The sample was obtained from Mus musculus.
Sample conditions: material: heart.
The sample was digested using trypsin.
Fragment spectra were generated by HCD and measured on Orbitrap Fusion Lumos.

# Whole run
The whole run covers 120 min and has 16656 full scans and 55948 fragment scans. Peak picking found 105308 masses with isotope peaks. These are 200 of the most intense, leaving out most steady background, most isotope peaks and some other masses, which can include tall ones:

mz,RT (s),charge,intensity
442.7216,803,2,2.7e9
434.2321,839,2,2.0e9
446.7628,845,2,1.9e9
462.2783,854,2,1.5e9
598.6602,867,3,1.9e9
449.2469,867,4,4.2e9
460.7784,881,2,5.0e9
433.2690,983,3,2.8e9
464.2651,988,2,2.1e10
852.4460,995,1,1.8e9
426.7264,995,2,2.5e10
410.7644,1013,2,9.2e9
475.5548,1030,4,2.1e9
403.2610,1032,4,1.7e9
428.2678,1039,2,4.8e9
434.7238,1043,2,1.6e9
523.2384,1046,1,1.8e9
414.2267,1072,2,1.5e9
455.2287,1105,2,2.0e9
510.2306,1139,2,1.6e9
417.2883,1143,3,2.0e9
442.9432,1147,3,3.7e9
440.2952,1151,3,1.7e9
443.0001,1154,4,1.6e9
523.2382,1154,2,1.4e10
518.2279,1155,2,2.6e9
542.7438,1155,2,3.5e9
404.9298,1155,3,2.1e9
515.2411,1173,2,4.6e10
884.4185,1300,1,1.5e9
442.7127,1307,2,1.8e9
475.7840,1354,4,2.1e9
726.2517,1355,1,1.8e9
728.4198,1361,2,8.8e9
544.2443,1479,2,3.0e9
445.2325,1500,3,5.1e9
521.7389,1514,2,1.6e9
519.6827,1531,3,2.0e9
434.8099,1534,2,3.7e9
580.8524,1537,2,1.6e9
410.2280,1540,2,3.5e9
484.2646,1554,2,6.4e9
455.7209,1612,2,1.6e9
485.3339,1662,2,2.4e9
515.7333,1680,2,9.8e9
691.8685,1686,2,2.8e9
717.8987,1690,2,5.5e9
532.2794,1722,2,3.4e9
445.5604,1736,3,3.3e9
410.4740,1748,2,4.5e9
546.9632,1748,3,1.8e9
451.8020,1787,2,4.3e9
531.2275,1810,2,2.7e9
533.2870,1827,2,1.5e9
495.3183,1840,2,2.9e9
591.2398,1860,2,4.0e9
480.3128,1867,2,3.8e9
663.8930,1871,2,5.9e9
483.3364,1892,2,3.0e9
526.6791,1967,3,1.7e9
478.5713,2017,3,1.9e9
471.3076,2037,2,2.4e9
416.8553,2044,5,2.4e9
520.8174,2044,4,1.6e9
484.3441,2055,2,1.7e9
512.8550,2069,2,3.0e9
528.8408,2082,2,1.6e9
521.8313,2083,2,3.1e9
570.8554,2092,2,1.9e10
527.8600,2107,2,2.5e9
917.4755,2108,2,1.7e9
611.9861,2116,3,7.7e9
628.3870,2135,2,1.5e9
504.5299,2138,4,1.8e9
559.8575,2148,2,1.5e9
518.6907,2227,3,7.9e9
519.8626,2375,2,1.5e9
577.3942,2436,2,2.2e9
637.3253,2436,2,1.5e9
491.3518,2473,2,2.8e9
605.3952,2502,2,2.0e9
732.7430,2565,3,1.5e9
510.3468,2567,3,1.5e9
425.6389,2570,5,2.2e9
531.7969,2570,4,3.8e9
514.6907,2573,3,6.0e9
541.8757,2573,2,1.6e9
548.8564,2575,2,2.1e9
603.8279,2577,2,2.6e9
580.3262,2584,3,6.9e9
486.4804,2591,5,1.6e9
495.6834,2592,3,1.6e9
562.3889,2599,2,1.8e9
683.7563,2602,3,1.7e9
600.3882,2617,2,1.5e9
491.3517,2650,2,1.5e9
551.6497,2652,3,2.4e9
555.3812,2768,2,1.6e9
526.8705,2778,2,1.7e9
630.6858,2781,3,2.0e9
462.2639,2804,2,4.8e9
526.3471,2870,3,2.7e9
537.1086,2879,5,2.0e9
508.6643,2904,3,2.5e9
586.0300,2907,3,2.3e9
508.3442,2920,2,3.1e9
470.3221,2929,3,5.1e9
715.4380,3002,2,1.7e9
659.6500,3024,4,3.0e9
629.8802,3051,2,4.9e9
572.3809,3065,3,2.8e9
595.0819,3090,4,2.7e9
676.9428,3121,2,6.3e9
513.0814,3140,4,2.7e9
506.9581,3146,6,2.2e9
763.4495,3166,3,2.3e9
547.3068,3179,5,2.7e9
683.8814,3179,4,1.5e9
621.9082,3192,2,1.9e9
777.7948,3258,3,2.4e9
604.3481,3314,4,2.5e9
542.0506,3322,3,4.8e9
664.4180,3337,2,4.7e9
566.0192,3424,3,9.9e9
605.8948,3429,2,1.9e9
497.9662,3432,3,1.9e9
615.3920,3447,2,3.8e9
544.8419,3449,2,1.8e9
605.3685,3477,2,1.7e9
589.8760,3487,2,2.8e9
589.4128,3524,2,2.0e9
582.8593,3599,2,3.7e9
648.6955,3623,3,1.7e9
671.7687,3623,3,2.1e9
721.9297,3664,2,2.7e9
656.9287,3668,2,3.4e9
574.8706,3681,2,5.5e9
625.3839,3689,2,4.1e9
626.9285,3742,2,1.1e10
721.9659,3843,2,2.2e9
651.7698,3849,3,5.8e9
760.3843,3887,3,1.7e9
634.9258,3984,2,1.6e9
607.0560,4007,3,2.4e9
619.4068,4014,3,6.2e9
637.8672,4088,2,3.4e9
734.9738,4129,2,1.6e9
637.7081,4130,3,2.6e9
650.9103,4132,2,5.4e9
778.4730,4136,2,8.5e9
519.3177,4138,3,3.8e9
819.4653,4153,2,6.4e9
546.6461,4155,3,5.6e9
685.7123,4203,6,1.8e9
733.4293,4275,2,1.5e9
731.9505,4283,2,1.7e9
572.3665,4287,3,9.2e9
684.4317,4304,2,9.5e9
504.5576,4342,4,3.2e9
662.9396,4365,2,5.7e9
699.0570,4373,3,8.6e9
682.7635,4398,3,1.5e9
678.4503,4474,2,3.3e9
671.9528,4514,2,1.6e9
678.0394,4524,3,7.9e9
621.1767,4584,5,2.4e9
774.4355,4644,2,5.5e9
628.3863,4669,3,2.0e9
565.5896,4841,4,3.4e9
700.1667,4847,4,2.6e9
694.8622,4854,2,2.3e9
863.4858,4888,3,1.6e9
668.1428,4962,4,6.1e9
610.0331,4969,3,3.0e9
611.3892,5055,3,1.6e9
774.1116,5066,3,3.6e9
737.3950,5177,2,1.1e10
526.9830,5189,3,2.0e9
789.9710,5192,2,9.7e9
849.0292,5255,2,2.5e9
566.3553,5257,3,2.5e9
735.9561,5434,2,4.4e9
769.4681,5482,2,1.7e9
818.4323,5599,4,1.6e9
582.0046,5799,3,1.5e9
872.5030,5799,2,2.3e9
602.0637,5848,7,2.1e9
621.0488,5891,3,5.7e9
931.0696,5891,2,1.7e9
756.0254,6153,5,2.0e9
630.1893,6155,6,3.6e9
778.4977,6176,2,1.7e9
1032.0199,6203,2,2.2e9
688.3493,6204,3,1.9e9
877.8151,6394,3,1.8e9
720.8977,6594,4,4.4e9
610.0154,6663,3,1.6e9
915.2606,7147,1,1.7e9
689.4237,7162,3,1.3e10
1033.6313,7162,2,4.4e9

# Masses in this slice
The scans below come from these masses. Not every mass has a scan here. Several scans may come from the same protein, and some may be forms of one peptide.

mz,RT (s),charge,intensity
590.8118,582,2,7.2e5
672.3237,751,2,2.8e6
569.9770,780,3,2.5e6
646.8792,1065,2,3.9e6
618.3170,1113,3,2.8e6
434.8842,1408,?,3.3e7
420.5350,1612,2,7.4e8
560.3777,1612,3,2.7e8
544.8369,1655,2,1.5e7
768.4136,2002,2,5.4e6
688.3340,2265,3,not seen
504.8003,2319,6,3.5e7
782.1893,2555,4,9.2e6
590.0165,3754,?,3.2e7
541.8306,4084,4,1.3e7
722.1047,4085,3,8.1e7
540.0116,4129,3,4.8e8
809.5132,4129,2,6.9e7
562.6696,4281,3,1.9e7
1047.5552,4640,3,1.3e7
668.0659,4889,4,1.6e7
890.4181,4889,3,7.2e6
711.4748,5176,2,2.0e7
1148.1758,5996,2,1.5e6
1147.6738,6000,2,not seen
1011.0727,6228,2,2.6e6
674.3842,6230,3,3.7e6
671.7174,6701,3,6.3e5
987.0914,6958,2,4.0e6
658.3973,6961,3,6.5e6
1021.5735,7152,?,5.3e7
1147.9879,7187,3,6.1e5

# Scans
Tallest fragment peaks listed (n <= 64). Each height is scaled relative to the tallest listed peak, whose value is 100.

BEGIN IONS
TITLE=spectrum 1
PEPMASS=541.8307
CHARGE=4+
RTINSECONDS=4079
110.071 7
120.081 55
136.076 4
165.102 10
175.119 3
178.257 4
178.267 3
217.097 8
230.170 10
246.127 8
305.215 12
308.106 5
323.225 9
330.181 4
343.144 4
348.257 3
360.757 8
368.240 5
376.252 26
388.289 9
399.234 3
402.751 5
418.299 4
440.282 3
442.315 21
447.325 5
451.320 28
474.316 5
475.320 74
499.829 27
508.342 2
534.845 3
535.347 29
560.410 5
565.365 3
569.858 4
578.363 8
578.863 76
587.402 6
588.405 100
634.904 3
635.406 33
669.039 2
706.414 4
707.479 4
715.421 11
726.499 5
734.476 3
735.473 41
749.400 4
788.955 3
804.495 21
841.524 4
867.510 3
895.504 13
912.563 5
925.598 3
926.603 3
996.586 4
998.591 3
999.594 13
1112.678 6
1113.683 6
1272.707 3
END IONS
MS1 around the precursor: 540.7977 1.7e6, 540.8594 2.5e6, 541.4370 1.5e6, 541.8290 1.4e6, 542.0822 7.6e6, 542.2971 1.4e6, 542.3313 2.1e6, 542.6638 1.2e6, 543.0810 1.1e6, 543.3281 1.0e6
Marked peaks: 451.320 y(1); 442.315 y(2)++; 499.829 y(3)++; 535.347 y(4)++; 578.863 y(5)++; 635.406 y(6)++; 715.421 y(7)++; 788.955 y(8)++; 376.252 b(1); 475.320 b(2); 588.405 b(3); 735.473 b(4); 895.504 b(5); 569.858 y(5)-H2O++; 706.414 y(7)-H2O++; 348.257 a(1); 447.325 a(2); 560.410 a(3); 707.479 a(4); 867.510 a(5); 308.106 int FC[Carbamidomethyl]; 120.081 immonium F; 305.215 intact tag
Best match: [TMTpro]-AVIFC[Carbamidomethyl]LSADK[TMTpro]K[TMTpro]
Posterior probability: 0.99
From: Destrin (Dstn, Q9R0P5)

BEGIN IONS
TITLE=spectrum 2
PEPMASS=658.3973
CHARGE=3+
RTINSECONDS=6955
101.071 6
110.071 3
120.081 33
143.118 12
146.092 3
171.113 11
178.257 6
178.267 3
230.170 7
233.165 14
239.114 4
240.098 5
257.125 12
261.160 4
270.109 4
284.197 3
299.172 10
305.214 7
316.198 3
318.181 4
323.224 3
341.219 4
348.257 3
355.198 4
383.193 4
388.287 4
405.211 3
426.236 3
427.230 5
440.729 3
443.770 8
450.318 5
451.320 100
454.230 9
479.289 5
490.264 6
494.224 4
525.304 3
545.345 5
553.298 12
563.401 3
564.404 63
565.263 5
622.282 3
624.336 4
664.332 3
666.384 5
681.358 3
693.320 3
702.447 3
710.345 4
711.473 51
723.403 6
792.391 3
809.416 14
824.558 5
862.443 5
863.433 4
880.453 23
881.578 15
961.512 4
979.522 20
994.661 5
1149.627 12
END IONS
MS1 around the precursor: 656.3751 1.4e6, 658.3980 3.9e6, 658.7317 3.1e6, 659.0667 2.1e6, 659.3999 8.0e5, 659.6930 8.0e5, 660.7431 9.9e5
Marked peaks: 451.320 y(1); 564.404 y(2); 711.473 y(3); 824.558 y(4); 881.578 y(5); 994.661 y(6); 171.113 b(2); 299.172 b(3); 427.230 b(4); 809.416 b(8); 880.453 b(9); 979.522 b(10); 1149.627 b(12); 622.282 b(6)-NH3; 792.391 b(8)-NH3; 862.443 b(9)-H2O; 863.433 b(9)-NH3; 961.512 b(10)-H2O; 143.118 a(2); 233.165 int IF-CO; 257.125 int QQ; 261.160 int IF; 270.109 int PDG; 284.197 int LAV; 318.181 int GIF; 341.219 int GLAV; 383.193 int PDGL; 454.230 int PDGLA; 553.298 int PDGLAV; 101.071 immonium Q; 120.081 immonium F; 305.214 intact tag
Best match: AVQQPDGLAVLGIFLK[TMTpro]
Posterior probability: 0.99
From: Carbonic anhydrase 2 (Ca2, P00920)

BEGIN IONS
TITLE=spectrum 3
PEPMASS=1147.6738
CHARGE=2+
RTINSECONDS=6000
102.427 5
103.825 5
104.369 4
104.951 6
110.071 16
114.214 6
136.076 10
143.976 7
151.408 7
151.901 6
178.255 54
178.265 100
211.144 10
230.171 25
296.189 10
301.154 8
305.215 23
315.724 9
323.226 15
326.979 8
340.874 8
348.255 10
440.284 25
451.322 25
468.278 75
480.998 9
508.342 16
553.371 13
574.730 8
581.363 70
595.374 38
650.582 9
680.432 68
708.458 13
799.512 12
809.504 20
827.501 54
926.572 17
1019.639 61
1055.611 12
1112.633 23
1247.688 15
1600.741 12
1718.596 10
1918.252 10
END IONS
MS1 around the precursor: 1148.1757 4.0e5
Marked peaks: 451.322 y(1); 508.342 y(2); 595.374 y(3); 708.458 y(4); 809.504 y(5); 1019.639 y(7); 468.278 b(1); 581.363 b(2); 680.432 b(3); 827.501 b(4); 926.572 b(5); 1055.611 b(6); 1112.633 b(7); 440.284 a(1); 553.371 a(2); 211.144 int PL; 136.076 immonium Y; 305.215 intact tag
Best match: [TMTpro]-YIVFVEGYPLTISGK[TMTpro]
Posterior probability: 0.99
From: Medium-chain acyl-CoA ligase ACSF2, mitochondrial (Acsf2, Q8VCW8)

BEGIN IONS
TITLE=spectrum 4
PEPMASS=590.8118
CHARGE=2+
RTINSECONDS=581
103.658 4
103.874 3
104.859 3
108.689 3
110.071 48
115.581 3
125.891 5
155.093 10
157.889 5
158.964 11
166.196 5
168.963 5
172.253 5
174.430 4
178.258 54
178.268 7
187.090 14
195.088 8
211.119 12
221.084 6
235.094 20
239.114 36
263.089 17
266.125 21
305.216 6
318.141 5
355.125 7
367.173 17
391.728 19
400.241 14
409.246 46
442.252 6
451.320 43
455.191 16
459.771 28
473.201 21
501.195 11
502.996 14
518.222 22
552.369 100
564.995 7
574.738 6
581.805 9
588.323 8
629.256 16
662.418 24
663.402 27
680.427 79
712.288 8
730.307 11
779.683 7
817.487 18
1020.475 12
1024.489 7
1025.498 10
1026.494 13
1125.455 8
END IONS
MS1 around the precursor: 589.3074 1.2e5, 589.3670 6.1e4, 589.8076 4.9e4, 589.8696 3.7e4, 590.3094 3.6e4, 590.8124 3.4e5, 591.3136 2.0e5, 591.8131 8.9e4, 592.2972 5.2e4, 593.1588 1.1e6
Marked peaks: 451.320 y(1); 552.369 y(2); 680.427 y(3); 817.487 y(4); 409.246 y(4)++; 459.771 y(5)++; 263.089 b(2); 501.195 b(4); 629.256 b(5); 730.307 b(6); 662.418 y(3)-H2O; 663.402 y(3)-NH3; 400.241 y(4)-H2O++; 712.288 b(6)-H2O; 235.094 a(2); 473.201 a(4); 581.805 precursor-H2O++; 211.119 int TH-CO; 239.114 int TH; 266.125 int HQ; 367.173 int THQ; 110.071 immonium H; 305.216 intact tag
Best match: MMTHQTK[TMTpro]
Posterior probability: 0.98
From: NADH-ubiquinone oxidoreductase chain 2 (mt-Nd2, P03893)

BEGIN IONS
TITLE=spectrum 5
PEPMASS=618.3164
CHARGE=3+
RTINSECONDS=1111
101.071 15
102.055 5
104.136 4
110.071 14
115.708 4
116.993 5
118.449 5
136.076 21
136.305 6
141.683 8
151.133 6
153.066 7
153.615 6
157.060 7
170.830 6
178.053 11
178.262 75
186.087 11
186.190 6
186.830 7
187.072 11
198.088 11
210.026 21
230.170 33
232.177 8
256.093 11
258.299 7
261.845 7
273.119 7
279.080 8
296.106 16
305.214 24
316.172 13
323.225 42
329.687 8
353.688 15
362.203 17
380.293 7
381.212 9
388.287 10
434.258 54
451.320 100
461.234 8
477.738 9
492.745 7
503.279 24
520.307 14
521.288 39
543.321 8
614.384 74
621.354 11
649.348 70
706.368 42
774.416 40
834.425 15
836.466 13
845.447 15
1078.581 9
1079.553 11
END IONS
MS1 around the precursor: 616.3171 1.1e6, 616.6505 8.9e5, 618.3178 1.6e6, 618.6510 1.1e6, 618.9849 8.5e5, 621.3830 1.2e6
Marked peaks: 451.320 y(1); 614.384 y(2); 774.416 y(3); 845.447 y(4); 434.258 b(1); 521.288 b(2); 649.348 b(3); 706.368 b(4); 834.425 b(5); 503.279 b(2)-H2O; 621.354 a(3); 186.087 int QG; 273.119 int SQG; 101.071 immonium Q; 102.055 immonium E; 136.076 immonium Y; 305.214 intact tag
Best match: [TMTpro]-ESQGQSSAC[Carbamidomethyl]YK[TMTpro]
Posterior probability: 0.99
From: Selenoprotein P (Selenop, P70274)

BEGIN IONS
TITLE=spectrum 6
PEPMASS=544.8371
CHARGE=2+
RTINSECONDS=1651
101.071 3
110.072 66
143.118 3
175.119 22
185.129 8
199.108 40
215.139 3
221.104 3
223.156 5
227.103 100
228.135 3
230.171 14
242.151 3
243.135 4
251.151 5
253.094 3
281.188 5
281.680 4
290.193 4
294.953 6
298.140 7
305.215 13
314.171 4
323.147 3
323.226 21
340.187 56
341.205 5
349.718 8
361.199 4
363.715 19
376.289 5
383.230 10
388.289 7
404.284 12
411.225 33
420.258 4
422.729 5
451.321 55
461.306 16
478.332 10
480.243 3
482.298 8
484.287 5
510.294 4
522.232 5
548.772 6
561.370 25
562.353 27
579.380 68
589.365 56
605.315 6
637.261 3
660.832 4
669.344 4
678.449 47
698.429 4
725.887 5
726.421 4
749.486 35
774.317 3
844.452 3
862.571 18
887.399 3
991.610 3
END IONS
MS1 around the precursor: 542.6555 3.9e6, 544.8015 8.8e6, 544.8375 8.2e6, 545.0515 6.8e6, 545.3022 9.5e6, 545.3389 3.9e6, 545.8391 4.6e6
Marked peaks: 451.321 y(1); 579.380 y(2); 678.449 y(3); 749.486 y(4); 862.571 y(5); 991.610 y(6); 227.103 b(2); 340.187 b(3); 411.225 b(4); 510.294 b(5); 561.370 y(2)-H2O; 562.353 y(2)-NH3; 199.108 a(2); 383.230 a(4); 482.298 a(5); 185.129 int LA; 215.139 int EL-CO; 228.135 int VQ; 243.135 int EL; 314.171 int ELA; 101.071 immonium Q; 305.215 intact tag
Best match: PELAVQK[TMTpro]
Posterior probability: 0.99
From: 26S proteasome non-ATPase regulatory subunit 7 (Psmd7, P26516)

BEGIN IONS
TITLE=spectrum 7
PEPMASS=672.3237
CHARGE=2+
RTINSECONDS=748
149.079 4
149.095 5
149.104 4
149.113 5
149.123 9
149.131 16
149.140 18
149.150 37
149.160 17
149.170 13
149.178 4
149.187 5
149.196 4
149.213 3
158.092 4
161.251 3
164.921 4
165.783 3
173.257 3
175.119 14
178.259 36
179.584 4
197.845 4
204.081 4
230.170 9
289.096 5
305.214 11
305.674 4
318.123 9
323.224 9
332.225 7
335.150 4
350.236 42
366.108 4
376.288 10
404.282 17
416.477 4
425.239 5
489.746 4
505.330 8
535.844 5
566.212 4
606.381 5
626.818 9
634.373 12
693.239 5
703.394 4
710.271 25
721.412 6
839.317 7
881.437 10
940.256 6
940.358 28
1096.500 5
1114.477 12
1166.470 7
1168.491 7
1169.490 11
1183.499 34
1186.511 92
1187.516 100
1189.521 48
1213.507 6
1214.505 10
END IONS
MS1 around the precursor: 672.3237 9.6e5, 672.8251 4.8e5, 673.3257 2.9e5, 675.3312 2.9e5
Marked peaks: 175.119 y(1); 335.150 y(2); 710.271 y(5); 839.317 y(6); 940.358 y(7); 404.282 b(1); 505.330 b(2); 634.373 b(3); 721.412 b(4); 881.437 b(5); 158.092 y(1)-NH3; 318.123 y(2)-NH3; 693.239 y(5)-NH3; 703.394 b(4)-H2O; 376.288 a(1); 606.381 a(3); 305.214 intact tag
Best match: [TMTpro]-VTESC[Carbamidomethyl]QC[Carbamidomethyl]R
Posterior probability: 0.99
From: Selenoprotein P (Selenop, P70274)

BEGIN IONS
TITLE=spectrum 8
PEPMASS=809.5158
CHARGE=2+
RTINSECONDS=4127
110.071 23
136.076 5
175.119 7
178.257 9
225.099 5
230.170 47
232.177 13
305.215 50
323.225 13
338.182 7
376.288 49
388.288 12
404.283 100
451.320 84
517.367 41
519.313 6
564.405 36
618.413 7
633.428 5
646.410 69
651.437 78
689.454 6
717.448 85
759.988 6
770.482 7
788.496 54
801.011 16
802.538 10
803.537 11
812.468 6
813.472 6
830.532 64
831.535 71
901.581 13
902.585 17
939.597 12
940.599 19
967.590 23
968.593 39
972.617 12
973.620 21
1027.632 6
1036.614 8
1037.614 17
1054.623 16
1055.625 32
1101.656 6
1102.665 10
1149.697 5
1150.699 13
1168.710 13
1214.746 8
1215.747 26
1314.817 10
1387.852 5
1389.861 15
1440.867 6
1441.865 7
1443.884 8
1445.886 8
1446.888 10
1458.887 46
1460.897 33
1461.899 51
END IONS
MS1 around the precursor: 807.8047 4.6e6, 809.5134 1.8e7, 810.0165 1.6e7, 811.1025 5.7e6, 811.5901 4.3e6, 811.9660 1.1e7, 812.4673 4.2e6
Marked peaks: 451.320 y(1); 564.405 y(2); 651.437 y(3); 788.496 y(4); 901.581 y(5); 972.617 y(6); 1101.656 y(7); 1214.746 y(8); 404.283 b(1); 517.367 b(2); 646.410 b(3); 717.448 b(4); 830.532 b(5); 967.590 b(6); 1054.623 b(7); 633.428 y(3)-H2O; 770.482 y(4)-H2O; 1036.614 b(7)-H2O; 1149.697 b(8)-H2O; 376.288 a(1); 618.413 a(3); 689.454 a(4); 802.538 a(5); 939.597 a(6); 225.099 int HS; 338.182 int LHS; 110.071 immonium H; 305.215 intact tag
Best match: [TMTpro]-VLEALHSIK[TMTpro]
Posterior probability: 0.99
From: Carbonic anhydrase 2 (Ca2, P00920)

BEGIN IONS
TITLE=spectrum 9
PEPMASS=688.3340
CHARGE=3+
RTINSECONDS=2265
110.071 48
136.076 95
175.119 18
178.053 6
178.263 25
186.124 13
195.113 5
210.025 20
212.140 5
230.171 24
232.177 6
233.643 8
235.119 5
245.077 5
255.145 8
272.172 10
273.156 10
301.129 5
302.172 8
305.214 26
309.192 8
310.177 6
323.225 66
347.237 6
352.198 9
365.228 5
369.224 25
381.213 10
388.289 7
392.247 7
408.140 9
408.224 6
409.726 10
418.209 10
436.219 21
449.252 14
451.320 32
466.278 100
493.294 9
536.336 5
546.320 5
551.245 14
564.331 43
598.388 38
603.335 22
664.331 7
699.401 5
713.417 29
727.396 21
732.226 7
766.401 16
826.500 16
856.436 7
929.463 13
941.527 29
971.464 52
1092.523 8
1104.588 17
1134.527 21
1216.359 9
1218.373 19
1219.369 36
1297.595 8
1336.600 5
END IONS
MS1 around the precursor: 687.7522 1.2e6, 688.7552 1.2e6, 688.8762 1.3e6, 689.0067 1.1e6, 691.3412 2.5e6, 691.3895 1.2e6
Marked peaks: 175.119 y(1); 272.172 y(2); 369.224 y(3); 466.278 y(4); 233.643 y(4)++; 603.335 y(5); 302.172 y(5)++; 766.401 y(6); 929.463 y(7); 1092.523 y(8); 1336.600 y(10); 392.247 b(1); 493.294 b(2); 564.331 b(3); 727.396 b(4); 856.436 b(5); 971.464 b(6); 1134.527 b(7); 1297.595 b(8); 255.145 y(2)-NH3; 352.198 y(3)-NH3; 449.252 y(4)-NH3; 546.320 b(3)-H2O; 536.336 a(3); 699.401 a(4); 195.113 int PP; 235.119 int HP; 245.077 int ED; 301.129 int YH; 408.140 int YED; 110.071 immonium H; 136.076 immonium Y; 305.214 intact tag
Best match: [TMTpro]-STAYEDYYYHPPPR
Posterior probability: 0.99
From: Heterogeneous nuclear ribonucleoprotein Q (Hnrnpr, Q8VHM5)

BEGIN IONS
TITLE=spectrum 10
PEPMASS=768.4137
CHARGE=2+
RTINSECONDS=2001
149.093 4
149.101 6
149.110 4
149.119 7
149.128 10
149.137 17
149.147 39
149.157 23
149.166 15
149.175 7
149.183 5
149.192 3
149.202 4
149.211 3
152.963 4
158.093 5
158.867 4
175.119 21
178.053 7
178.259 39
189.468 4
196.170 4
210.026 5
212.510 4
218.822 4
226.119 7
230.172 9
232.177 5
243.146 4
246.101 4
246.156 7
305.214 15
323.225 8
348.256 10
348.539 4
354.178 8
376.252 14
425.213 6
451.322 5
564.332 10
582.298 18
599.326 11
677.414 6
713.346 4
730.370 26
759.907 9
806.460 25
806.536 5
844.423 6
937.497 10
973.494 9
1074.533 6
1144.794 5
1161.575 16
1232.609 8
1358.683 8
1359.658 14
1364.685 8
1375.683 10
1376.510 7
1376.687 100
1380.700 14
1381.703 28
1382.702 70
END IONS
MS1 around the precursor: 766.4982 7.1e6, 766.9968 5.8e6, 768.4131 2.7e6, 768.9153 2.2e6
Marked peaks: 175.119 y(1); 246.156 y(2); 599.326 y(5); 730.370 y(6); 376.252 b(1); 564.332 b(3); 677.414 b(4); 806.460 b(5); 937.497 b(6); 158.093 y(1)-NH3; 582.298 y(5)-NH3; 713.346 y(6)-NH3; 348.256 a(1); 759.907 precursor-NH3++; 354.178 int PQQ; 425.213 int PQQA; 305.214 intact tag
Best match: [TMTpro]-ASTIEMPQQAR
Posterior probability: 0.99
From: Phospholamban (Pln, P61014)

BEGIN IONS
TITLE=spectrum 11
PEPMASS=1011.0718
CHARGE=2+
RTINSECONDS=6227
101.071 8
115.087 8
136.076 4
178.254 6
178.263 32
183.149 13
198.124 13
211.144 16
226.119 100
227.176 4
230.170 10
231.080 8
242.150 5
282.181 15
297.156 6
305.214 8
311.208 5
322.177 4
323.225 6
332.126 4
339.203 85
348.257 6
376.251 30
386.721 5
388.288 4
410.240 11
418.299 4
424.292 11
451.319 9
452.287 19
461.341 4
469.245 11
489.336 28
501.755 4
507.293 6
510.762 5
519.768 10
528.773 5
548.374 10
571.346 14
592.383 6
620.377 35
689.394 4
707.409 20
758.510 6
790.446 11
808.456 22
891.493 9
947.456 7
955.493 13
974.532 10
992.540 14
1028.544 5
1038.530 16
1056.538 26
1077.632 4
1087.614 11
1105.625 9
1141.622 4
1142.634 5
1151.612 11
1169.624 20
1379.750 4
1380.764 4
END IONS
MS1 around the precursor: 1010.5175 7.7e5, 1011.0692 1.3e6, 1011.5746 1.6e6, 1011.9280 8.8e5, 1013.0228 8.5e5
Marked peaks: 571.346 y(5); 376.251 b(1); 489.336 b(2); 620.377 b(3); 707.409 b(4); 808.456 b(5); 955.493 b(6); 1056.538 b(7); 1169.624 b(8); 1379.750 b(10); 689.394 b(4)-H2O; 790.446 b(5)-H2O; 891.493 b(6)-CH4SO; 992.540 b(7)-CH4SO; 1038.530 b(7)-H2O; 1105.625 b(8)-CH4SO; 1151.612 b(8)-H2O; 348.257 a(1); 461.341 a(2); 592.383 a(3); 1028.544 a(7); 1141.622 a(8); 282.181 int PLA; 297.156 int APQ; 339.203 int PQL; 410.240 int LAPQ; 452.287 int PQLI; 507.293 int PLAPQ; 101.071 immonium Q; 305.214 intact tag; 1142.634 a(8) M+1; 1380.764 b(10) M+1
Best match: [TMTpro]-AIMSTM[Oxidation]TLPLAPQLIT
Posterior probability: 0.99
From: NADH-ubiquinone oxidoreductase chain 2 (mt-Nd2, P03893)

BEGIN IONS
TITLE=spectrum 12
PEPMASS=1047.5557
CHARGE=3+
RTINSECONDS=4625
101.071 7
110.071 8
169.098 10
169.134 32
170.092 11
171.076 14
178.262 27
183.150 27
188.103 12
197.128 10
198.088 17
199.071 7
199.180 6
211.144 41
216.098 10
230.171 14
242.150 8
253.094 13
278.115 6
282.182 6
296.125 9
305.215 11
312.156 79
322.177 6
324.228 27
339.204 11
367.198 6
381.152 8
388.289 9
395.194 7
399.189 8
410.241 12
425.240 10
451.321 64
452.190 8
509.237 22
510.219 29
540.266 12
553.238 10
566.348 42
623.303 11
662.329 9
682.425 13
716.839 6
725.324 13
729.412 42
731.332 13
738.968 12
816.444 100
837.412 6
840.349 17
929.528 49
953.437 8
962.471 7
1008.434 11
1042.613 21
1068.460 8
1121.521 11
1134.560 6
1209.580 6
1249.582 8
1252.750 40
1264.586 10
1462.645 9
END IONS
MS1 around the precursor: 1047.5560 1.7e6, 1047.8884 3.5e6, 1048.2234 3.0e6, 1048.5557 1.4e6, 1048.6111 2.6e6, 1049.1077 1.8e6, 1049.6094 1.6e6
Marked peaks: 451.321 y(1); 566.348 y(2); 729.412 y(3); 816.444 y(4); 929.528 y(5); 1042.613 y(6); 1252.750 y(8); 216.098 b(2); 198.088 b(2)-H2O; 199.071 b(2)-NH3; 296.125 b(3)-NH3; 395.194 b(4)-NH3; 509.237 b(5)-H2O; 510.219 b(5)-NH3; 623.303 b(6)-NH3; 1209.580 b(12)-H2O; 1462.645 b(14)-NH3; 731.332 b(14)-H2O++; 101.071 a(1); 188.103 a(2); 169.098 int PA; 169.134 int PV-CO; 183.150 int PL-CO; 197.128 int PV; 211.144 int PL; 242.150 int LQ; 253.094 int HD; 282.182 int PAL; 312.156 int PVD; 324.228 int PLL; 339.204 int LQP; 381.152 int QHD; 399.189 int SPVD; 410.241 int PALQ; 425.240 int PVDI; 452.190 int AQHD; 540.266 int PVDID; 110.071 immonium H; 305.215 intact tag
Best match: QSPVDIDTATAQHDPALQPLLISYDK[TMTpro]
Posterior probability: 0.90
From: Carbonic anhydrase 2 (Ca2, P00920)

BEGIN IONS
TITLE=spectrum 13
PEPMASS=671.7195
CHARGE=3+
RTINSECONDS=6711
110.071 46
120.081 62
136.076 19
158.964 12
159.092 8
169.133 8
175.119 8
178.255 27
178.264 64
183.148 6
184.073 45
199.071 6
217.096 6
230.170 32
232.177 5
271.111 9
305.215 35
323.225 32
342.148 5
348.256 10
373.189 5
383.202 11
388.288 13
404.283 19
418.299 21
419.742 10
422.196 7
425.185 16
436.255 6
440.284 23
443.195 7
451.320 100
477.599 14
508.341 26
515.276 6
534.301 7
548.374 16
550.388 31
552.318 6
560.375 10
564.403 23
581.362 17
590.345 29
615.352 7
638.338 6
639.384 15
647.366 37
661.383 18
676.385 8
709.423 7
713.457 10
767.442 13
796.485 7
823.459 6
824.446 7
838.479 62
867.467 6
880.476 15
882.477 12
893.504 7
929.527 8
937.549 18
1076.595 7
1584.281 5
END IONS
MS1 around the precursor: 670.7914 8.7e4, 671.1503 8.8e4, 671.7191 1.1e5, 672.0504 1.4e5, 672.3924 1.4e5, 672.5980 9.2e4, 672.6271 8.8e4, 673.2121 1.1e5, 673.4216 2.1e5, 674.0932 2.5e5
Marked peaks: 451.320 y(1); 550.388 y(2); 713.457 y(3); 929.527 y(5); 1076.595 y(6); 418.299 b(1); 581.362 b(2); 767.442 b(3); 838.479 b(4); 937.549 b(5); 120.081 immonium F; 136.076 immonium Y; 159.092 immonium W; 305.215 intact tag
Best match: [TMTpro]-LYWAVFSEYVK[TMTpro]
Posterior probability: 0.99
From: Dihydroxyacetone phosphate acyltransferase (Gnpat, P98192)

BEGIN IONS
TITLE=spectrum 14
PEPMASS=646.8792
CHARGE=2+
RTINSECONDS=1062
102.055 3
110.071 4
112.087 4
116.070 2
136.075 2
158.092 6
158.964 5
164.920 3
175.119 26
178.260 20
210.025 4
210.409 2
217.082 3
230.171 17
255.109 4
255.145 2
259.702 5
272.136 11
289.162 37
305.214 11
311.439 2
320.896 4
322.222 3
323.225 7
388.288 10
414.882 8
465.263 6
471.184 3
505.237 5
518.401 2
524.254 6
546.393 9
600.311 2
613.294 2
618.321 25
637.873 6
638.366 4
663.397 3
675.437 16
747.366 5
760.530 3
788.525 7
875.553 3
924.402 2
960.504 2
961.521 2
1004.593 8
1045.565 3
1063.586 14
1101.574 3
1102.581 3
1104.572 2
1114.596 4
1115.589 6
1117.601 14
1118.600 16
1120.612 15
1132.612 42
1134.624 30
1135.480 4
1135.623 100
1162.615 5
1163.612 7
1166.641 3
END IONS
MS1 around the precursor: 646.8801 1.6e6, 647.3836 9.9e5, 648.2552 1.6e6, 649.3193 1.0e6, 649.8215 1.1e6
Marked peaks: 175.119 y(1); 289.162 y(2); 505.237 y(4); 618.321 y(5); 747.366 y(6); 546.393 b(2); 675.437 b(3); 788.525 b(4); 875.553 b(5); 1004.593 b(6); 158.092 y(1)-NH3; 272.136 y(2)-NH3; 600.311 y(5)-H2O; 518.401 a(2); 760.530 a(4); 637.873 precursor-H2O++; 638.366 precursor-NH3++; 102.055 immonium E; 112.087 immonium R-NH3; 305.214 intact tag
Best match: K[TMTpro]LELSENR
Posterior probability: 0.55
Also possible: [TMTpro]-KLELSENR [0.30]
From: Acidic leucine-rich nuclear phosphoprotein 32 family member A (Anp32a, O35381) (or a close relative), if the peptide is right

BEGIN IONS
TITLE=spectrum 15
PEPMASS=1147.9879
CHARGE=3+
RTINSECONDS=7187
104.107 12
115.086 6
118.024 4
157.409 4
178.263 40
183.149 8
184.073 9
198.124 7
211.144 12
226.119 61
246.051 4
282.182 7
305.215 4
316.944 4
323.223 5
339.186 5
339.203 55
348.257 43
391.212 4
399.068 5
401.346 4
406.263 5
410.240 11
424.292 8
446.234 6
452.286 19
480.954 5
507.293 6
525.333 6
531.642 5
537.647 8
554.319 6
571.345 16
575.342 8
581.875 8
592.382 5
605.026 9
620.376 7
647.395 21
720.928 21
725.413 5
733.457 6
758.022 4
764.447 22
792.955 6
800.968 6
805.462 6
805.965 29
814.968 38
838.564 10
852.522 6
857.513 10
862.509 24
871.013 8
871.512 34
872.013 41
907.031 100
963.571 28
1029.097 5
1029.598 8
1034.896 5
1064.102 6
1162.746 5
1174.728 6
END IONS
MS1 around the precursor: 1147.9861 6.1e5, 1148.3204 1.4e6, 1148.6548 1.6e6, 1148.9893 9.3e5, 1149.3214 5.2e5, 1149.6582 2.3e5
Marked peaks: 571.345 y(5); 852.522 y(8); 406.263 b(1); 838.564 b(2); 525.333 b(4)++; 1162.746 b(5); 581.875 b(5)++; 647.395 b(6)++; 720.928 b(7)++; 764.447 b(8)++; 814.968 b(9)++; 871.512 b(10)++; 907.031 b(11)++; 963.571 b(12)++; 1029.097 b(13)++; 554.319 y(5)-NH3; 805.965 b(9)-H2O++; 862.509 b(10)-H2O++; 1064.102 b(14)-NH3++; 183.149 int LP-CO; 198.124 int PQ-CO; 211.144 int LP; 226.119 int PQ; 282.182 int PLA; 339.203 int PQL; 410.240 int LAPQ; 452.286 int PQLI; 507.293 int PLAPQ; 620.376 int PLAPQL; 305.215 intact tag; 872.013 b(10)++ M+1; 1029.598 b(13)++ M+1
Best match: [TMTpro]-TK[TMTpro]PNLMFSTLAIMSTMTLPLAPQLIT
Posterior probability: 0.99
From: NADH-ubiquinone oxidoreductase chain 2 (mt-Nd2, P03893)

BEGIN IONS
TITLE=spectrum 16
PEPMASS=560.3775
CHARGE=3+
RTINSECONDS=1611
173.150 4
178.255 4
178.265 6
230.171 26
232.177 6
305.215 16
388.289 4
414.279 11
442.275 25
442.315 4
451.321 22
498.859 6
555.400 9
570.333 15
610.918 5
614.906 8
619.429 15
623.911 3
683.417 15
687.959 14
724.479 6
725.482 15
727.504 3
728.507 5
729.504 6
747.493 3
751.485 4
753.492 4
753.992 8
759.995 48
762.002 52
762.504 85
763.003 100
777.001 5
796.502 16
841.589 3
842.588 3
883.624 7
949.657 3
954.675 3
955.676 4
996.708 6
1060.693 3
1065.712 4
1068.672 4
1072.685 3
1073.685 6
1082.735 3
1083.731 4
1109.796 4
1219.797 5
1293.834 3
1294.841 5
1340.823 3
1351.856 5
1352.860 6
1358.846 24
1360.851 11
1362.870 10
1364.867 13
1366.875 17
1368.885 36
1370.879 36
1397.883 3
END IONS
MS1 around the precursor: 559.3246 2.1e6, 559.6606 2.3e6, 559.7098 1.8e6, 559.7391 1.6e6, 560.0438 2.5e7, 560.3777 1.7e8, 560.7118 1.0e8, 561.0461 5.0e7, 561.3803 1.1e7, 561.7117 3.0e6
Marked peaks: none made
Best match: no confident match

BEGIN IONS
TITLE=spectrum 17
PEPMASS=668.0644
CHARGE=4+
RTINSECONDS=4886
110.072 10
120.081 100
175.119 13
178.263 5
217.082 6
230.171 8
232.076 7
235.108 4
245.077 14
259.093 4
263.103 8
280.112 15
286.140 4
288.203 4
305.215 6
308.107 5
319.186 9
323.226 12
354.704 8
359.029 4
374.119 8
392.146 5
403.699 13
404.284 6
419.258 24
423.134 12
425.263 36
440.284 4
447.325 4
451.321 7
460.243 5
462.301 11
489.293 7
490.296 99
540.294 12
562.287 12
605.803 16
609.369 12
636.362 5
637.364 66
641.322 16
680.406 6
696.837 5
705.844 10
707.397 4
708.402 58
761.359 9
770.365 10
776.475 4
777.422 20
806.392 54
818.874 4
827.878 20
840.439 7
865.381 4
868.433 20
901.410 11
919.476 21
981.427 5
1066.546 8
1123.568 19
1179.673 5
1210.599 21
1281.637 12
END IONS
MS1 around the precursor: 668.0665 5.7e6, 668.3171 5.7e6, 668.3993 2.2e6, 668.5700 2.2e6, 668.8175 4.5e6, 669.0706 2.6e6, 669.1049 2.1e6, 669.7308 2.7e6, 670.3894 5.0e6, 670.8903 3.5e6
Marked peaks: 175.119 y(1); 288.203 y(2); 425.263 y(3); 540.294 y(4); 806.392 y(6); 403.699 y(6)++; 919.476 y(7); 460.243 y(7)++; 1066.546 y(8); 1123.568 y(9); 562.287 y(9)++; 1210.599 y(10); 605.803 y(10)++; 1281.637 y(11); 641.322 y(11)++; 705.844 y(12)++; 770.365 y(13)++; 827.878 y(14)++; 901.410 y(15)++; 981.427 y(16)++; 419.258 b(1); 490.296 b(2); 637.364 b(3); 708.402 b(4); 868.433 b(5); 696.837 y(12)-H2O++; 761.359 y(13)-H2O++; 818.874 y(14)-H2O++; 462.301 a(2); 609.369 a(3); 680.406 a(4); 840.439 a(5); 217.082 int DE-CO; 232.076 int AC[Carbamidomethyl]; 235.108 int FD-CO; 245.077 int DE; 259.093 int EE; 263.103 int FD; 280.112 int C[Carbamidomethyl]F-CO; 308.107 int C[Carbamidomethyl]F; 374.119 int DEE; 392.146 int FDE; 423.134 int C[Carbamidomethyl]FD; 110.072 immonium H; 120.081 immonium F; 305.215 intact tag
Best match: [TMTpro]-NAFAC[Carbamidomethyl]FDEEASGFIHEDHLR
Posterior probability: 0.99
From: Myosin regulatory light polypeptide 9 (Myl9, Q9CQ19)

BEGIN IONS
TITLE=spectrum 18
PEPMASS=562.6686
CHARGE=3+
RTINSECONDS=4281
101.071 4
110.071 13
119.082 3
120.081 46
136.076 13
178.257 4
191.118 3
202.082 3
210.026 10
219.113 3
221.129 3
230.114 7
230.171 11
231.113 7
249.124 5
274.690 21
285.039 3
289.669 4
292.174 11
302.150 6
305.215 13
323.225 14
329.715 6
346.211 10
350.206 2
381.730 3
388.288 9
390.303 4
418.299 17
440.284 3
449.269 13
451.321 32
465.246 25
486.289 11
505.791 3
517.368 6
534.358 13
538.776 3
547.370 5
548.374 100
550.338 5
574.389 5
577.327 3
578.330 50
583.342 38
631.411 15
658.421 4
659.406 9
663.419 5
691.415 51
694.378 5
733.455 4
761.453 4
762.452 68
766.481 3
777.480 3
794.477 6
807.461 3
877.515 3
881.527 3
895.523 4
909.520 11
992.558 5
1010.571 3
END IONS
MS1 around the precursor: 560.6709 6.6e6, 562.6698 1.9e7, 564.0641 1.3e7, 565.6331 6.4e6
Marked peaks: 451.321 y(1); 548.374 y(2); 274.690 y(2)++; 777.480 y(4); 465.246 b(1); 578.330 b(2); 691.415 b(3); 762.452 b(4); 909.520 b(5); 1010.571 b(6); 658.421 y(3)-H2O; 659.406 y(3)-NH3; 992.558 b(6)-H2O; 550.338 a(2); 663.419 a(3); 881.527 a(5); 191.118 int AF-CO; 219.113 int AF; 221.129 int FT-CO; 230.114 int TQ; 231.113 int FT-H2O; 249.124 int FT; 101.071 immonium Q; 120.081 immonium F; 305.215 intact tag
Best match: [TMTpro]-C[Carbamidomethyl]LLAFTQPK[TMTpro]
Posterior probability: 0.99
From: Tetranectin (Clec3b, P43025)

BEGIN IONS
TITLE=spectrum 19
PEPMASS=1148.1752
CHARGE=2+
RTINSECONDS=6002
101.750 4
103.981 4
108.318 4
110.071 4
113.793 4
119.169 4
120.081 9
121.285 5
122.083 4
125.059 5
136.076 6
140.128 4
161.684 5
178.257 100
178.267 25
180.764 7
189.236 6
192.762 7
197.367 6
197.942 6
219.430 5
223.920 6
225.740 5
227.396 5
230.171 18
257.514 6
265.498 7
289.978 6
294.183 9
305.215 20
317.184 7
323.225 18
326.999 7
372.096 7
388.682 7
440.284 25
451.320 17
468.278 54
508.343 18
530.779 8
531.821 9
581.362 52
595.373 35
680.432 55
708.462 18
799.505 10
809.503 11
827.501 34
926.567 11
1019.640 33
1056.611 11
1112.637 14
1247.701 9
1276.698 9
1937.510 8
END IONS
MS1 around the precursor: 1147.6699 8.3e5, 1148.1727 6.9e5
Marked peaks: 451.320 y(1); 508.343 y(2); 595.373 y(3); 708.462 y(4); 809.503 y(5); 1019.640 y(7); 468.278 b(1); 581.362 b(2); 680.432 b(3); 827.501 b(4); 926.567 b(5); 1112.637 b(7); 440.284 a(1); 799.505 a(4); 120.081 immonium F; 136.076 immonium Y; 305.215 intact tag
Best match: [TMTpro]-YIVFVEGYPLTISGK[TMTpro] at M+1
Posterior probability: 0.99
From: Medium-chain acyl-CoA ligase ACSF2, mitochondrial (Acsf2, Q8VCW8)

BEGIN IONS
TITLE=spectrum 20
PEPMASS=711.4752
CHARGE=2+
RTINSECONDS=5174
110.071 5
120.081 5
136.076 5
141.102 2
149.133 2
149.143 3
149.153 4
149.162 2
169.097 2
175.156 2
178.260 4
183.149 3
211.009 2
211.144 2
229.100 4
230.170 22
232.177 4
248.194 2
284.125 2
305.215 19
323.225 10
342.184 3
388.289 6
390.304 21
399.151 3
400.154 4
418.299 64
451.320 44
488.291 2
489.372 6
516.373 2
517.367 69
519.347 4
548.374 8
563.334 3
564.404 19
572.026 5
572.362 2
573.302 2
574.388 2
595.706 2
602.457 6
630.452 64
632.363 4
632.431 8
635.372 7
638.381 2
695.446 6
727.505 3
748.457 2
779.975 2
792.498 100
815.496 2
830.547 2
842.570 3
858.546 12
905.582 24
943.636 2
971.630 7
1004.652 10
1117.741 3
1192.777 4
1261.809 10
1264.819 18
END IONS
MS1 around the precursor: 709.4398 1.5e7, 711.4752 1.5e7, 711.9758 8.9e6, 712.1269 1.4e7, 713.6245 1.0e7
Marked peaks: 451.320 y(1); 564.404 y(2); 695.446 y(3); 792.498 y(4); 905.582 y(5); 1004.652 y(6); 418.299 b(1); 517.367 b(2); 630.452 b(3); 727.505 b(4); 858.546 b(5); 971.630 b(6); 390.304 a(1); 489.372 a(2); 602.457 a(3); 830.547 a(5); 943.636 a(6); 183.149 int LP-CO; 211.144 int LP; 229.100 int PM; 342.184 int LPM; 305.215 intact tag
Best match: [TMTpro]-LVLPMIK[TMTpro]
Posterior probability: 0.99
From: Importin-5 (Ipo5, Q8BKC5)

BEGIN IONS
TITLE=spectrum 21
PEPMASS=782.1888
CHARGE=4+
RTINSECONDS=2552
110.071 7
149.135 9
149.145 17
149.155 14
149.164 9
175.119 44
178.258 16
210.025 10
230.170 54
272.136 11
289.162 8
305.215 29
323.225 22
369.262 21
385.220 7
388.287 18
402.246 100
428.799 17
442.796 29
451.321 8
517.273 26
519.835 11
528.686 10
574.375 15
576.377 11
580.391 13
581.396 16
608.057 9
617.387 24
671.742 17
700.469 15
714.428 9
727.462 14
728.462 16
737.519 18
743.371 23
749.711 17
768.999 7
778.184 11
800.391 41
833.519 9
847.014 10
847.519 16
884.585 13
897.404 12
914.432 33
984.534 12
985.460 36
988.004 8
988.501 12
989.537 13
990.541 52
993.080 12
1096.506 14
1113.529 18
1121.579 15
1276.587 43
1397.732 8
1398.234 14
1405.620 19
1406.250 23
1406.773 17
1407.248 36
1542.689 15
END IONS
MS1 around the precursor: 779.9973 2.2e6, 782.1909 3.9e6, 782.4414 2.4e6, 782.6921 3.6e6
Marked peaks: 175.119 y(1); 289.162 y(2); 402.246 y(3); 517.273 y(4); 743.371 y(6); 800.391 y(7); 914.432 y(8); 985.460 y(9); 1113.529 y(10); 1276.587 y(11); 1542.689 y(13); 988.004 y(14)++; 1121.579 y(17)++; 737.519 b(1); 369.262 b(1)++; 884.585 b(2); 442.796 b(2)++; 519.835 b(4)++; 576.377 b(5)++; 528.686 b(6)+++; 574.375 b(7)+++; 617.387 b(8)+++; 671.742 b(9)+++; 714.428 b(10)+++; 272.136 y(2)-NH3; 385.220 y(3)-NH3; 897.404 y(8)-NH3; 1096.506 y(10)-NH3; 700.469 int PGIK[TMTpro]; 110.071 immonium H; 305.215 intact tag; 988.501 y(14)++ M+1
Best match: [TMTpro]-K[TMTpro]FPGIK[TMTpro]HEYQANGPEDLNR
Posterior probability: 0.99
From: Destrin (Dstn, Q9R0P5)

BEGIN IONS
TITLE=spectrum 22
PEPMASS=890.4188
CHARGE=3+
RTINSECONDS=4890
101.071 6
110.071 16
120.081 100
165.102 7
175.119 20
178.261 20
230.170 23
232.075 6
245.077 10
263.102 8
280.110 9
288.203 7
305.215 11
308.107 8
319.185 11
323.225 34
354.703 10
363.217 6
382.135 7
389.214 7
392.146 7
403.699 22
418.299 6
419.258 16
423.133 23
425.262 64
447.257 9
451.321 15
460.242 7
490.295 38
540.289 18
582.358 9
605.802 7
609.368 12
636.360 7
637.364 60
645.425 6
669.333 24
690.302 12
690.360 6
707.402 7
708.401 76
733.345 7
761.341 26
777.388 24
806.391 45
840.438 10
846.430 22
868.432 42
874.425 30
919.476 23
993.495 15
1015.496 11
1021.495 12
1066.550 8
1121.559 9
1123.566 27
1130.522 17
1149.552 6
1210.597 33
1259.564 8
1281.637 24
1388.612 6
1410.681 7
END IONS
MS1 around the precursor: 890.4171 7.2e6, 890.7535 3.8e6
Same neutral mass as scan 17, at another charge and at about the same time. The peaks in common include that scan's y(6)++, y(7), y(7)++, y(8), y(9), y(10), y(10)++ and y(11).
Marked peaks: 175.119 y(1); 288.203 y(2); 425.262 y(3); 540.289 y(4); 669.333 y(5); 806.391 y(6); 403.699 y(6)++; 919.476 y(7); 460.242 y(7)++; 1066.550 y(8); 1123.566 y(9); 1210.597 y(10); 605.802 y(10)++; 1281.637 y(11); 1410.681 y(12); 419.258 b(1); 490.295 b(2); 637.364 b(3); 708.401 b(4); 868.432 b(5); 1015.496 b(6); 1130.522 b(7); 1259.564 b(8); 1388.612 b(9); 609.368 a(3); 840.438 a(5); 232.075 int AC[Carbamidomethyl]; 245.077 int DE; 263.102 int FD; 280.110 int C[Carbamidomethyl]F-CO; 308.107 int C[Carbamidomethyl]F; 382.135 int HED; 392.146 int FDE; 423.133 int C[Carbamidomethyl]FD; 110.071 immonium H; 120.081 immonium F; 305.215 intact tag
Best match: [TMTpro]-NAFAC[Carbamidomethyl]FDEEASGFIHEDHLR
Posterior probability: 0.99
From: Myosin regulatory light polypeptide 9 (Myl9, Q9CQ19)

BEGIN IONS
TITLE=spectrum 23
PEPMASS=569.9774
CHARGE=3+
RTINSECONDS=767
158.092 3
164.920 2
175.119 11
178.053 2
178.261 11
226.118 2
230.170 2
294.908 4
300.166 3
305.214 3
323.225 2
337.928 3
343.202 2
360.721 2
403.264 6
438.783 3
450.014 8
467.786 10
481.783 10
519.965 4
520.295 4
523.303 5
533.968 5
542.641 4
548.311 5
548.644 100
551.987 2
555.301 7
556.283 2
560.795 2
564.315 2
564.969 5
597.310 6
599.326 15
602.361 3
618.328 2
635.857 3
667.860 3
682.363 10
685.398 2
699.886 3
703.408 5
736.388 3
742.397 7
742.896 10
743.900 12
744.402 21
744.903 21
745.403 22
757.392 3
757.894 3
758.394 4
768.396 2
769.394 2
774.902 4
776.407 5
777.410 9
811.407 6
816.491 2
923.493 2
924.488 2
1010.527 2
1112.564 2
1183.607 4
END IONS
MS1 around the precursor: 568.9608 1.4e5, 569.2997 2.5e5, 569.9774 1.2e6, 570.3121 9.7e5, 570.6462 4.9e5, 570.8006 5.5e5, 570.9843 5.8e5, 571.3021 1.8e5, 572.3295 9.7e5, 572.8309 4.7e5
Marked peaks: 175.119 y(1); 599.326 y(5); 300.166 y(5)++; 360.721 b(4)++; 481.783 b(6)++; 555.301 b(7)++; 667.860 b(9)++; 158.092 y(1)-NH3; 682.363 y(6)-CH4SO; 811.407 y(7)-CH4SO; 924.488 y(8)-CH4SO; 1112.564 y(10)-CH4SO; 1183.607 y(11)-CH4SO; 602.361 b(3)-NH3; 703.408 b(4)-NH3; 816.491 b(5)-NH3; 758.394 b(11)-H2O++; 548.644 precursor-CH4SO+++; 305.214 intact tag
Best match: [TMTpro]-RASTIEM[Oxidation]PQQAR
Posterior probability: 0.90
From: Phospholamban (Pln, P61014)

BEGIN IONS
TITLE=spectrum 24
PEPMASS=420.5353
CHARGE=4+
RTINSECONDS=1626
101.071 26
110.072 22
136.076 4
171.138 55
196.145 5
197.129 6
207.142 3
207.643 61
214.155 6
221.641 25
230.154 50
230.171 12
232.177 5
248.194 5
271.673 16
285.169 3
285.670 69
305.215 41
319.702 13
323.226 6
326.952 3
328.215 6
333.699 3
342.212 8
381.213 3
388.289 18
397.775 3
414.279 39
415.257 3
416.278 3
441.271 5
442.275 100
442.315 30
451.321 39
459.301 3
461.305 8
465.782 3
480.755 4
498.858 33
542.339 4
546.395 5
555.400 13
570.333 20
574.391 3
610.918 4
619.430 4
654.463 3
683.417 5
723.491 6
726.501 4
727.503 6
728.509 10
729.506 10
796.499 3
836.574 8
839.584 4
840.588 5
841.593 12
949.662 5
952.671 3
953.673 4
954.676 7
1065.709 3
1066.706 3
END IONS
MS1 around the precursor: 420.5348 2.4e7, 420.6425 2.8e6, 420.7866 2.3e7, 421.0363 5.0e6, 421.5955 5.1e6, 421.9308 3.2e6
Marked peaks: 451.321 y(1); 498.858 y(3)++; 555.400 y(4)++; 570.333 b(3); 285.670 b(3)++; 683.417 b(4); 342.212 b(4)++; 546.395 y(2)-H2O; 542.339 a(3); 416.278 precursor-NH3++++; 110.072 immonium H; 305.215 intact tag
Best match: [TMTpro]-GHAIK[TMTpro]IK[TMTpro]
Posterior probability: 0.15
Also possible: [TMTpro]-HGAIK[TMTpro]IK[TMTpro] [0.15]
From: Tyrosine-protein phosphatase non-receptor type 12 (Ptpn12, P35831), if the peptide is right

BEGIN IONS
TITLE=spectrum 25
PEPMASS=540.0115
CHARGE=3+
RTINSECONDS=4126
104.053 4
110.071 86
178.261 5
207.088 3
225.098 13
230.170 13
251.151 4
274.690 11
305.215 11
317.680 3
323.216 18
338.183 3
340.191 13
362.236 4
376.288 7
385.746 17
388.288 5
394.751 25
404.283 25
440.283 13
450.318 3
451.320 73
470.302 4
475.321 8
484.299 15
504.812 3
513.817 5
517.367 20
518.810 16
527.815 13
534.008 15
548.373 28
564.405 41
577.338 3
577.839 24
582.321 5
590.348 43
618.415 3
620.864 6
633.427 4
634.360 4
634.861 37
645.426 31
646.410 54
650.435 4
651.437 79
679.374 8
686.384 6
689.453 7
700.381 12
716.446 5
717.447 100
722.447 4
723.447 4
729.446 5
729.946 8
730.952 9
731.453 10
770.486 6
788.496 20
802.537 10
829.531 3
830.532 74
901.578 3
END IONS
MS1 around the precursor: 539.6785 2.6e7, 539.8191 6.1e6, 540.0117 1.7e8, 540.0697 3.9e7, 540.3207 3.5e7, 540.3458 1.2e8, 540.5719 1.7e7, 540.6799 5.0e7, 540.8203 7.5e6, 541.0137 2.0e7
The same neutral mass as scan 8, at another charge and at about the same time. Shared peaks include scan 8's b(3), b(4), b(5), y(1), y(2), y(3), y(4) and y(5).
Marked peaks: 451.320 y(1); 564.405 y(2); 651.437 y(3); 788.496 y(4); 394.751 y(4)++; 901.578 y(5); 404.283 b(1); 517.367 b(2); 646.410 b(3); 717.447 b(4); 830.532 b(5); 484.299 b(6)++; 527.815 b(7)++; 633.427 y(3)-H2O; 770.486 y(4)-H2O; 385.746 y(4)-H2O++; 518.810 b(7)-H2O++; 376.288 a(1); 618.415 a(3); 689.453 a(4); 802.537 a(5); 534.008 precursor-H2O+++; 207.088 int HS-H2O; 225.098 int HS; 251.151 int LH; 338.183 int LHS; 110.071 immonium H; 305.215 intact tag
Best match: [TMTpro]-VLEALHSIK[TMTpro]
Posterior probability: 0.99
From: Carbonic anhydrase 2 (Ca2, P00920)

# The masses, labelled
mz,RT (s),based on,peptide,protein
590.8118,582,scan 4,MMTHQTK[TMTpro],mt-Nd2
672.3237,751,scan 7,[TMTpro]-VTESC[Carbamidomethyl]QC[Carbamidomethyl]R,Selenop
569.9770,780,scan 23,[TMTpro]-RASTIEM[Oxidation]PQQAR,Pln
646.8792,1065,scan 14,K[TMTpro]LELSENR (uncertain),"Anp32a (or a close relative), if the peptide is right"
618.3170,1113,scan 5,[TMTpro]-ESQGQSSAC[Carbamidomethyl]YK[TMTpro],Selenop
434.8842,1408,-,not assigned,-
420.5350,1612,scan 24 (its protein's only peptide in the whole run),[TMTpro]-GHAIK[TMTpro]IK[TMTpro] (only a guess),"Ptpn12, if the peptide is right (rests on one peptide)"
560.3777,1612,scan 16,not assigned,-
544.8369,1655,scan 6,PELAVQK[TMTpro],Psmd7
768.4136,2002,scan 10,[TMTpro]-ASTIEMPQQAR,Pln
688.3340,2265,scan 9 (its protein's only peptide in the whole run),[TMTpro]-STAYEDYYYHPPPR,Hnrnpr (rests on one peptide)
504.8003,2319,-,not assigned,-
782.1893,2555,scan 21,[TMTpro]-K[TMTpro]FPGIK[TMTpro]HEYQANGPEDLNR,Dstn
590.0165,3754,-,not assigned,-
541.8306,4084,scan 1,[TMTpro]-AVIFC[Carbamidomethyl]LSADK[TMTpro]K[TMTpro],Dstn
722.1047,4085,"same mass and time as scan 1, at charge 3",[TMTpro]-AVIFC[Carbamidomethyl]LSADK[TMTpro]K[TMTpro],Dstn
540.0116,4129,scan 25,[TMTpro]-VLEALHSIK[TMTpro],Ca2
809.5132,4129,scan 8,[TMTpro]-VLEALHSIK[TMTpro],Ca2
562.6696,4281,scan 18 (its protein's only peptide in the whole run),[TMTpro]-C[Carbamidomethyl]LLAFTQPK[TMTpro],Clec3b (rests on one peptide)
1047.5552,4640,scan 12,QSPVDIDTATAQHDPALQPLLISYDK[TMTpro],Ca2
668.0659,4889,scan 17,[TMTpro]-NAFAC[Carbamidomethyl]FDEEASGFIHEDHLR,Myl9
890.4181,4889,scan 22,[TMTpro]-NAFAC[Carbamidomethyl]FDEEASGFIHEDHLR,Myl9
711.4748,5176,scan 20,[TMTpro]-LVLPMIK[TMTpro],Ipo5
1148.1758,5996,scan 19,[TMTpro]-YIVFVEGYPLTISGK[TMTpro] at M+1,Acsf2
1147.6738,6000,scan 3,[TMTpro]-YIVFVEGYPLTISGK[TMTpro],Acsf2
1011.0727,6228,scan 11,[TMTpro]-AIMSTM[Oxidation]TLPLAPQLIT,mt-Nd2
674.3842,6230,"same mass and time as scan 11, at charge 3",[TMTpro]-AIMSTM[Oxidation]TLPLAPQLIT,mt-Nd2
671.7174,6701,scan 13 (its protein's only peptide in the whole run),[TMTpro]-LYWAVFSEYVK[TMTpro],Gnpat (rests on one peptide)
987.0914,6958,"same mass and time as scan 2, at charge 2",AVQQPDGLAVLGIFLK[TMTpro],Ca2
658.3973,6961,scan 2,AVQQPDGLAVLGIFLK[TMTpro],Ca2
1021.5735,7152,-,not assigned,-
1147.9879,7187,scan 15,[TMTpro]-TK[TMTpro]PNLMFSTLAIMSTMTLPLAPQLIT,mt-Nd2

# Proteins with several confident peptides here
- Scans 1 and 21: 2 peptides of Destrin (Dstn, Q9R0P5). These scans cover residues 35-45 and 127-145 of its 165 residues.
- Scans 2, 8, 12 and 25: 3 peptides of Carbonic anhydrase 2 (Ca2, P00920). These scans cover residues 28-53, 133-148 and 159-167 of its 260 residues.
- Scans 4, 11 and 15: 3 peptides of NADH-ubiquinone oxidoreductase chain 2 (mt-Nd2, P03893). These scans cover residues 313-345 of its 345 residues.
- Scans 5 and 7: 2 peptides of Selenoprotein P (Selenop, P70274). These scans cover residues 20-30 and 339-346 of its 380 residues.
- Scans 10 and 23: 2 peptides of Phospholamban (Pln, P61014). These scans cover residues 14-25 of its 52 residues.